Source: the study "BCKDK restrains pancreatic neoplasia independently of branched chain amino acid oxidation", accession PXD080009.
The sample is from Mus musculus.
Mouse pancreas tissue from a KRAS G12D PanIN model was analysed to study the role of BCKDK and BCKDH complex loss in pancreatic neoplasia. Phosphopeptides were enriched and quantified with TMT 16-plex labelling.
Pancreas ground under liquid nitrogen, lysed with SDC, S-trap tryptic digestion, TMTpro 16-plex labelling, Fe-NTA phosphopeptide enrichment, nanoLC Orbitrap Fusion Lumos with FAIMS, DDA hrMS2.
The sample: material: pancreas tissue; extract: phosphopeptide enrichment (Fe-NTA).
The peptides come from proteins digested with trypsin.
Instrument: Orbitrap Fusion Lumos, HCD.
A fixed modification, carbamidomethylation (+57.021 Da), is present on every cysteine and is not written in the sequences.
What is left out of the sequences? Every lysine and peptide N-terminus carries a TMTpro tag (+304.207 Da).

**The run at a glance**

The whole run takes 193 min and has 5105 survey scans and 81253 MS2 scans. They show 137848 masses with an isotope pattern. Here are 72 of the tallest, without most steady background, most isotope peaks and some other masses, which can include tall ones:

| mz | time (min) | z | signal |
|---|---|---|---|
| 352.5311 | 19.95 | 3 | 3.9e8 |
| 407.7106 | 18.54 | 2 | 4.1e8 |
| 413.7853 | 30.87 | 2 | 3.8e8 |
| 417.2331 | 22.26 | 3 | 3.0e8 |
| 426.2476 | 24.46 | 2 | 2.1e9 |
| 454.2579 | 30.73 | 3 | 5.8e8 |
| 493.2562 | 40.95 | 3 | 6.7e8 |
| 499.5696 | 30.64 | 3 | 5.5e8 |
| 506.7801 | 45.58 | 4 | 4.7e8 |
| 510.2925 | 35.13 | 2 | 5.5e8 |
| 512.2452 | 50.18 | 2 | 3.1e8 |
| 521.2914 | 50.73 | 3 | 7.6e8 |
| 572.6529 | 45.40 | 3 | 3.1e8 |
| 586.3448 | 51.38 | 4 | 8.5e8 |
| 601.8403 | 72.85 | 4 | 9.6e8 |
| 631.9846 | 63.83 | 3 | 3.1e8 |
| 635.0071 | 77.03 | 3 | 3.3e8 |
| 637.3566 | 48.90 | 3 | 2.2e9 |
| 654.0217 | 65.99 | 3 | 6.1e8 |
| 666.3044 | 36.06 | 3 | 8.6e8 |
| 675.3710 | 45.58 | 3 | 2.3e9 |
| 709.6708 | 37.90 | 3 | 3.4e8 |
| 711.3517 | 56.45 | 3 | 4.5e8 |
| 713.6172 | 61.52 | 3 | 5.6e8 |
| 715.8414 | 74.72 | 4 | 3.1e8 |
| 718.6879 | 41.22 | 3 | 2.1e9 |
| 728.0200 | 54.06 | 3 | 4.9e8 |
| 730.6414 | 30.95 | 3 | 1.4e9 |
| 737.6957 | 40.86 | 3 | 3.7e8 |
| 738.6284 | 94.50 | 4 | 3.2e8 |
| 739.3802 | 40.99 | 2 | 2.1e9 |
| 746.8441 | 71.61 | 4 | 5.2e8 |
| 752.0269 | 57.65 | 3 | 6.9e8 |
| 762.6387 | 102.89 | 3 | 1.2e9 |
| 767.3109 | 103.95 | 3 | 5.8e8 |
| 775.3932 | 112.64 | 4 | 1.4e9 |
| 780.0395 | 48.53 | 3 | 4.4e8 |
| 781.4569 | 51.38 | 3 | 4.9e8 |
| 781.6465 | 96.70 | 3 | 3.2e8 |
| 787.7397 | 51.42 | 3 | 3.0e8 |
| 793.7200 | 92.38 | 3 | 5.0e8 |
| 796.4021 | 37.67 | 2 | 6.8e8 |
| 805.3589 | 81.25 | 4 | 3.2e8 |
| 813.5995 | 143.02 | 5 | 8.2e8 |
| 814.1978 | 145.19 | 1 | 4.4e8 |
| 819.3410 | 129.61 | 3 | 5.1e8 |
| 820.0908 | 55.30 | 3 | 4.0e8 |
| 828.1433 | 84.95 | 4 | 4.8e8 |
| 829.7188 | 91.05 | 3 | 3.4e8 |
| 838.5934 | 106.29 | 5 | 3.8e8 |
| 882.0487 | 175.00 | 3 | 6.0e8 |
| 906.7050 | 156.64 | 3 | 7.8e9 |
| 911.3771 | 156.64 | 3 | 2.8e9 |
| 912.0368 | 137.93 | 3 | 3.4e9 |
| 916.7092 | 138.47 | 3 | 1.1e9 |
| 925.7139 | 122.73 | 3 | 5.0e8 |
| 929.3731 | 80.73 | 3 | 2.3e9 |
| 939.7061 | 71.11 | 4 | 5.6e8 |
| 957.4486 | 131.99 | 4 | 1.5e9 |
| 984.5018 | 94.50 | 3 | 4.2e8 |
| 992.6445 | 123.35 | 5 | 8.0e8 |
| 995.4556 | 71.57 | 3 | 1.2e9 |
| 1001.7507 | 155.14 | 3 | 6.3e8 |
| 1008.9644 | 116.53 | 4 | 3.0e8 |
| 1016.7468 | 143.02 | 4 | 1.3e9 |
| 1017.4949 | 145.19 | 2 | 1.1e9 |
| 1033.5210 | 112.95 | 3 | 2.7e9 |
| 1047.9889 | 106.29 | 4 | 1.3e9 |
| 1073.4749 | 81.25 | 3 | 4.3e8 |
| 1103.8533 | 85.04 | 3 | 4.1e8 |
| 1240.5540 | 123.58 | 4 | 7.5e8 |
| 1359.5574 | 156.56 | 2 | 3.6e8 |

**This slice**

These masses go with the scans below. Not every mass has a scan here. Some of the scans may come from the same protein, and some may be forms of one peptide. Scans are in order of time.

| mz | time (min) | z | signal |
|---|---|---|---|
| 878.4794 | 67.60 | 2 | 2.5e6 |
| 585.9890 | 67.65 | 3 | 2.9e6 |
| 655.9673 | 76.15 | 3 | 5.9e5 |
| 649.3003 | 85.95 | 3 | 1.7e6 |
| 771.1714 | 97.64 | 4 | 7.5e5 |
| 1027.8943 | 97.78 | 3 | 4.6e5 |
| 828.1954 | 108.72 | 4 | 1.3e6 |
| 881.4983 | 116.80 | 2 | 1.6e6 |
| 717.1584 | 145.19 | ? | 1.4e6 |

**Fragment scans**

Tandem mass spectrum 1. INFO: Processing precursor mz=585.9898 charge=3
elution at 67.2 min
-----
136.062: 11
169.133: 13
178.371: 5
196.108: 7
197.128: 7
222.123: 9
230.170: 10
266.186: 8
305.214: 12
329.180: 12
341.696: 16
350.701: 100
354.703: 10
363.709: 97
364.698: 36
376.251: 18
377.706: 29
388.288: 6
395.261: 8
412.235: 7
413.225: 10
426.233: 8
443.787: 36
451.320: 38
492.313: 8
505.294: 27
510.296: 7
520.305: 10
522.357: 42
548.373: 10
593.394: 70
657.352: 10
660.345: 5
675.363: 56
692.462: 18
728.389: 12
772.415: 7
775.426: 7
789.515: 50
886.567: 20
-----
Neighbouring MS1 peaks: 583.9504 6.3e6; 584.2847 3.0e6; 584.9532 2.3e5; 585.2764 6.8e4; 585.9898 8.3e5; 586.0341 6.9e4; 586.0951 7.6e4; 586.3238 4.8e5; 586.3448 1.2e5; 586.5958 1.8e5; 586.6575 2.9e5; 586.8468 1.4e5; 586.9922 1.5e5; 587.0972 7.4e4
Possible peptides:
* AETS[Phospho]PPPVAAK - 75%
* AET[Phospho]SPPPVAAK - 25%
The fragments leave the site open.
Identified fragments (best match): internal PV-CO 169.133 | internal PV 197.128 | tag ion 305.214 | b1 376.251 | y5++ 395.261 | y6++ 443.787 | y1 451.320 | y7++ 492.313 | b2 505.294 | y2 522.357 | y3 593.394 | b4-H3PO4 675.363 | y4 692.462 | b5-H3PO4 772.415 | y5 789.515 | y6 886.567

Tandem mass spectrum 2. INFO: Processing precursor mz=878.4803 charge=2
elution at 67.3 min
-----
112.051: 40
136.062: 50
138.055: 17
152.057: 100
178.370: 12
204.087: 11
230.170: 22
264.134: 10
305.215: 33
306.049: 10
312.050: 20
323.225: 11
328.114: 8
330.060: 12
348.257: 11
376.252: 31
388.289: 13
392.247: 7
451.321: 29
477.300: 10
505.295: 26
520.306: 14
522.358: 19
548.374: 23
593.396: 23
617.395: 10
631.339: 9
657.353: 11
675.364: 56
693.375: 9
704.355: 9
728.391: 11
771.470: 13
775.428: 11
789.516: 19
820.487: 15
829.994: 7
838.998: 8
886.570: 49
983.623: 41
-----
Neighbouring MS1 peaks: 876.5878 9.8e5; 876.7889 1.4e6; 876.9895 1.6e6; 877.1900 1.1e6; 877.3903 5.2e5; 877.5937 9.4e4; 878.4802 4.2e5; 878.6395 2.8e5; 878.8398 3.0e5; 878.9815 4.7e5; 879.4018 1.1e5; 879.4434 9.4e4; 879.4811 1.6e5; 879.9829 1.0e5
Possible peptides:
* AETS[Phospho]PPPVAAK - 90%
* AET[Phospho]SPPPVAAK - 5%
The fragments leave the site open.
Identified fragments (best match): tag ion 305.215 | a1 348.257 | b1 376.252 | y1 451.321 | a2 477.300 | b2 505.295 | y2 522.358 | y3 593.396 | b4-H3PO4 675.364 | y5 789.516 | y6 886.570 | y7 983.623

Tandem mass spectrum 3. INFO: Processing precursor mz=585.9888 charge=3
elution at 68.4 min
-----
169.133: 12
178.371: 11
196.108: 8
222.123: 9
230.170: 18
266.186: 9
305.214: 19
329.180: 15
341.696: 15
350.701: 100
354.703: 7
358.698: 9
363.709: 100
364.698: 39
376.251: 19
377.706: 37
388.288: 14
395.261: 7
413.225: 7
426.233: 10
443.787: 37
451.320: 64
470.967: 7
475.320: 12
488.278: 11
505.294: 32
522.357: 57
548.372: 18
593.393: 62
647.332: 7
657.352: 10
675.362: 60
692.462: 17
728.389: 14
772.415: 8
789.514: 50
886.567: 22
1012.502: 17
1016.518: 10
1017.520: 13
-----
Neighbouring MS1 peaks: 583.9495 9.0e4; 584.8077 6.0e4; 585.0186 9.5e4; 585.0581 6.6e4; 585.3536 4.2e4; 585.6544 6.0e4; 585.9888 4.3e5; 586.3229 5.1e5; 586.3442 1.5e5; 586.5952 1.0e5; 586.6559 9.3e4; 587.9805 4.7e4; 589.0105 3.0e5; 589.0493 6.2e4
Same neutral mass as scan 2, in a different charge state. Recurring here: scan 2's b1, b2, y1, y2, y3, y5 and y6.
Possible peptides:
* AETS[Phospho]PPPVAAK - 75%
* AET[Phospho]SPPPVAAK - 25%
The fragments leave the site open.
Identified fragments (best match): tag ion 305.214 | b1 376.251 | y5++ 395.261 | y6++ 443.787 | y1 451.320 | b2 505.294 | y2 522.357 | y3 593.393 | b4-H3PO4 675.362 | y4 692.462 | b5-H3PO4 772.415 | y5 789.514 | y6 886.567

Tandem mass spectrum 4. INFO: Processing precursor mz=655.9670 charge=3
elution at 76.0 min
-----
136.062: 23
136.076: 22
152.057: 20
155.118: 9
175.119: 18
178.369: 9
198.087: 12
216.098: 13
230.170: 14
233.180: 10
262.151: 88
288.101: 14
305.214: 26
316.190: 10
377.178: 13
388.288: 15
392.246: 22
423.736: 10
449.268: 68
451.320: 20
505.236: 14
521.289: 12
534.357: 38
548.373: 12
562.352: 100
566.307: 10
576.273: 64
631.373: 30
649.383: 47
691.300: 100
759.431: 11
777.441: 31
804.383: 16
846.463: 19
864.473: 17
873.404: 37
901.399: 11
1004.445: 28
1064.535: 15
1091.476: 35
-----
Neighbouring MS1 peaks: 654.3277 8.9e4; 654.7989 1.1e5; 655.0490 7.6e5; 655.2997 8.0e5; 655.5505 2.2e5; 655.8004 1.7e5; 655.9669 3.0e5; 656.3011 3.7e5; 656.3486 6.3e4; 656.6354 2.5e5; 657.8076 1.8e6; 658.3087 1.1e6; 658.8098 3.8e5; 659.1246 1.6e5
Possible peptides:
* SGLSQSMS[Phospho]IDAQDSR - 99%
Identified fragments: y1 175.119 | internal SQ-H2O 198.087 | internal SQ 216.098 | y2 262.151 | tag ion 305.214 | y3 377.178 | b1 392.246 | b2 449.268 | y4 505.236 | a3 534.357 | b3 562.352 | y5 576.273 | b4-H2O 631.373 | b4 649.383 | y6 691.300 | b5-H2O 759.431 | b5 777.441 | y7 804.383 | b6-H2O 846.463 | b6 864.473 | y8-H3PO4 873.404 | y9-H3PO4 1004.445 | b8-H3PO4 1064.535 | y10-H3PO4 1091.476

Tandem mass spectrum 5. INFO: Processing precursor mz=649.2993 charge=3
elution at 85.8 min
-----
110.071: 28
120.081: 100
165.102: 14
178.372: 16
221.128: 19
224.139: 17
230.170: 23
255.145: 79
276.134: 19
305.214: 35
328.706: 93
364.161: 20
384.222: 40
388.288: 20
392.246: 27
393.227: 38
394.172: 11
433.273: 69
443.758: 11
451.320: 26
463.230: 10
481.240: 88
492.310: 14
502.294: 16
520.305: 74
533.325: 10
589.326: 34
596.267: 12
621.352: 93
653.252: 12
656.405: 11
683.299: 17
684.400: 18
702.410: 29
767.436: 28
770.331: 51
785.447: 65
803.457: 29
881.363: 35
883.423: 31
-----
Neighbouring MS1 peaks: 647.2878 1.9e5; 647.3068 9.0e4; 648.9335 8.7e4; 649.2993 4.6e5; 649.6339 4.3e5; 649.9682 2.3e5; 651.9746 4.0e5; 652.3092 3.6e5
Possible peptides:
* QSS[Phospho]LTFQSSDPEHV - 95%
Identified fragments: imm(H) 110.071 | imm(F) 120.081 | y2 255.145 | internal FQ 276.134 | tag ion 305.214 | internal PEH 364.161 | b1 433.273 | y4-H2O 463.230 | y4 481.240 | a2 492.310 | b2-H2O 502.294 | b2 520.305 | b3-H3PO4 589.326 | y5 596.267 | y6 683.299 | b4-H3PO4 702.410 | y7 770.331 | b5-H3PO4 803.457 | y8-NH3 881.363 | b5-H2O 883.423

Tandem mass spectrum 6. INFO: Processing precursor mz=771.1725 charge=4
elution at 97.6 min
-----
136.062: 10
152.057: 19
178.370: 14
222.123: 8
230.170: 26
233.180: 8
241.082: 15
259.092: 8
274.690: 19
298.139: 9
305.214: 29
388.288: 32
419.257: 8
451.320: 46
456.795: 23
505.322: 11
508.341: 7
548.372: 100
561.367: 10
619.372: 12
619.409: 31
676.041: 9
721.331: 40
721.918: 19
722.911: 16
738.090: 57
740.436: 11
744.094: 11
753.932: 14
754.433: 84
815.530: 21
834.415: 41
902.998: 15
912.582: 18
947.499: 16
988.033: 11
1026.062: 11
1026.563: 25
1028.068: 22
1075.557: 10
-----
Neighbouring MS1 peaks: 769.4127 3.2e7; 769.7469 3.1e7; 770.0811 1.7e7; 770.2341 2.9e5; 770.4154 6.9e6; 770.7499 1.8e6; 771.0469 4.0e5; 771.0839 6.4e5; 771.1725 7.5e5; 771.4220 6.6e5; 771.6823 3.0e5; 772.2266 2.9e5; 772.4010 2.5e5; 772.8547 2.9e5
Possible peptides:
* ADDDIIQKPAETS[Phospho]PPPVAPK - 85%
* ADDDIIQKPAET[Phospho]SPPPVAPK - 15%
The fragments leave the site open.
Identified fragments (best match): y2++ 274.690 | internal PAE 298.139 | tag ion 305.214 | y1 451.320 | y6++ 456.795 | y7++ 505.322 | y2 548.372 | internal QK 561.367 | y3 619.409 | b4 721.331 | b8++ 754.433 | y5 815.530 | b5 834.415 | b11++ 902.998 | y6 912.582 | b6 947.499 | b13-H3PO4++ 988.033 | b7 1075.557

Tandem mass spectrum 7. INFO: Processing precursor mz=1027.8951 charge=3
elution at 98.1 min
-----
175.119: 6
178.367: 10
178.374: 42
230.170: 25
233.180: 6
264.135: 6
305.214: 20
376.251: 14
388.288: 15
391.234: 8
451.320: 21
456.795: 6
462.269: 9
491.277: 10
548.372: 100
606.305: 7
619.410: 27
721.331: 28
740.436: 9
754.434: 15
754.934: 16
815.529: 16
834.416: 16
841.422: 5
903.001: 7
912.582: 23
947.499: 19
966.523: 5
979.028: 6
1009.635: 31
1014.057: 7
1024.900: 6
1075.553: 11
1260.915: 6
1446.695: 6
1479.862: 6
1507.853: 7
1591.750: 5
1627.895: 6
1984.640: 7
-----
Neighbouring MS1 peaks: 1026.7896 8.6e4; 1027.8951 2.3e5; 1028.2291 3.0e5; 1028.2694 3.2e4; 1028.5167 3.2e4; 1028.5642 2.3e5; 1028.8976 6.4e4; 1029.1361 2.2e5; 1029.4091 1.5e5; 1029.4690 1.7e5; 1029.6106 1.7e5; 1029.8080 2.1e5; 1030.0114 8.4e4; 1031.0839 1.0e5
The same neutral mass as scan 6, in a different charge state and at about the same time. The peaks in common include that scan's b8++, b11++, y1, y2, y3, y5, y6 and y6++.
Possible peptides:
* ADDDIIQKPAETS[Phospho]PPPVAPK - 90%
* ADDDIIQKPAET[Phospho]SPPPVAPK - 10%
The fragments leave the site open.
Identified fragments (best match): tag ion 305.214 | b1 376.251 | internal PPPV 391.234 | y1 451.320 | y6++ 456.795 | internal PPPVA 462.269 | b2 491.277 | y2 548.372 | b3 606.305 | y3 619.410 | b4 721.331 | b8++ 754.434 | b8++ isotope 754.934 | y5 815.529 | b5 834.416 | b11++ 903.001 | y6 912.582 | b6 947.499 | y7 1009.635 | b7 1075.553 | a8 1479.862 | b8 1507.853

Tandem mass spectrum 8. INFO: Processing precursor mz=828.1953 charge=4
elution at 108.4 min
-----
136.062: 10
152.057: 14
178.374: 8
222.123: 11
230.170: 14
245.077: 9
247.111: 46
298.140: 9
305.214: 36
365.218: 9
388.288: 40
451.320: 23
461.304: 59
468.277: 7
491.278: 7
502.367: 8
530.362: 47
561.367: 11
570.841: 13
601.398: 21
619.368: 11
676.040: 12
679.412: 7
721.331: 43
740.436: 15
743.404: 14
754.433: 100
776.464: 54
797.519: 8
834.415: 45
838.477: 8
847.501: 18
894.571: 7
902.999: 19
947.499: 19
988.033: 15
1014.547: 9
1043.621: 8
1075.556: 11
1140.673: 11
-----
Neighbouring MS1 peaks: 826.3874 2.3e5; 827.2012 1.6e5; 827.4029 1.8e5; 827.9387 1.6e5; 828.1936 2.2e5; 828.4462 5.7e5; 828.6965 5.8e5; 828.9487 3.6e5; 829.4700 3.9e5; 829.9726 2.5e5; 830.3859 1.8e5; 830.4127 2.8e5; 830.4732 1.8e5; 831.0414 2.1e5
Relative to scan 7, the neutral mass is about 228.09 Da heavier. Recurring here: that scan's b2, b4, b5, b6, b7, b8++ and b11++. Shifted by that mass: that scan's y1 to 679.412 (y3 here), y2 to 776.464 (y4 here), y3 to 847.501 (y5 here), y5 to 1043.621 (y7 here), y6 to 1140.673 (y8 here).
Possible peptides:
* ADDDIIQKPAETS[Phospho]PPPVAPKPM - 80%
* ADDDIIQKPAET[Phospho]SPPPVAPKPM - 20%
The fragments leave the site open.
Identified fragments (best match): y2 247.111 | internal PAE 298.140 | tag ion 305.214 | internal PPVA 365.218 | b2 491.278 | internal KP-CO 502.367 | internal KP 530.362 | internal QK 561.367 | y8++ 570.841 | internal KPA 601.398 | y9++ 619.368 | y3 679.412 | b4 721.331 | b8++ 754.433 | y4 776.464 | internal PVAPK 797.519 | b5 834.415 | b10++ 838.477 | y5 847.501 | internal PPVAPK 894.571 | b11++ 902.999 | b6 947.499 | b13-H3PO4++ 988.033 | y7 1043.621 | b7 1075.556 | y8 1140.673

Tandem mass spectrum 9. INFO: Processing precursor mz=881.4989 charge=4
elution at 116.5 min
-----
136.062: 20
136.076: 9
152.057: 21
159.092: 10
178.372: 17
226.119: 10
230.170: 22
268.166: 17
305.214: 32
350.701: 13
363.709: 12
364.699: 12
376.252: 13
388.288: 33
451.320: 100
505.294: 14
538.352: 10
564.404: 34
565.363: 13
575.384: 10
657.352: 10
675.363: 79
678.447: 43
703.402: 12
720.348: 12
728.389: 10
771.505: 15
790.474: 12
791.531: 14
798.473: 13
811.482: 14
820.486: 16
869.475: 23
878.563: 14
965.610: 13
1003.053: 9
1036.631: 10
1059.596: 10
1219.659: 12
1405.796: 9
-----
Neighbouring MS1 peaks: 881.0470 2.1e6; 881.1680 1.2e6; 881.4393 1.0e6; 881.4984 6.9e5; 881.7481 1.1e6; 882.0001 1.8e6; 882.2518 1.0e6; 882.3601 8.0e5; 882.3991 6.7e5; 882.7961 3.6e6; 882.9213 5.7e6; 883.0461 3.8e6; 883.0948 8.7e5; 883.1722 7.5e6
Relative to scan 2, this peptide measures about 1767.02 Da heavier. Recurring here: that scan's b1, b2 and y1.
Possible peptides:
* AETS[Phospho]PPPVAAKPVALPGSQGTSLNLK - 85%
* AET[Phospho]SPPPVAAKPVALPGSQGTSLNLK - 10%
The fragments leave the site open.
Identified fragments (best match): internal PVA 268.166 | tag ion 305.214 | b1 376.252 | y1 451.320 | b2 505.294 | y2 564.404 | internal AAK 575.384 | b4-H3PO4 675.363 | y3 678.447 | y11++ 703.402 | internal PVAAK 771.505 | y4 791.531 | b11++ 869.475 | y5 878.563 | b14++ 1003.053 | y7 1036.631 | b15++ 1059.596 | y11 1405.796

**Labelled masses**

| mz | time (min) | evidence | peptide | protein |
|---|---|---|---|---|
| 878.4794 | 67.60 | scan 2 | AETS[Phospho]PPPVAAK (site uncertain) | Cobll1 |
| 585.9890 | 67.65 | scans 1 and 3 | AETS[Phospho]PPPVAAK (site uncertain) | Cobll1 |
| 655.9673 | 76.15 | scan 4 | SGLSQSMS[Phospho]IDAQDSR | Cobll1 |
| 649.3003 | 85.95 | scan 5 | QSS[Phospho]LTFQSSDPEHV | Cobll1 |
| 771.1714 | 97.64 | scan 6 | ADDDIIQKPAETS[Phospho]PPPVAPK (site uncertain) | Cobll1 |
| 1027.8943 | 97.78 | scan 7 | ADDDIIQKPAETS[Phospho]PPPVAPK (site uncertain) | Cobll1 |
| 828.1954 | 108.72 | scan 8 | ADDDIIQKPAETS[Phospho]PPPVAPKPM (site uncertain) | Cobll1 |
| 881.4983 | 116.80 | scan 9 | AETS[Phospho]PPPVAAKPVALPGSQGTSLNLK (site uncertain) | Cobll1 |
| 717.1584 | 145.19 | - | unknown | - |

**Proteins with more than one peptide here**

- Scans 1, 2, 3, 4, 5, 6, 7, 8 and 9: 6 peptides of Cordon-bleu protein-like 1 (Cobll1, Q3UMF0). These scans cover residues 1016-1037, 1089-1114, 1213-1226 and 1259-1273 of its 1273 residues.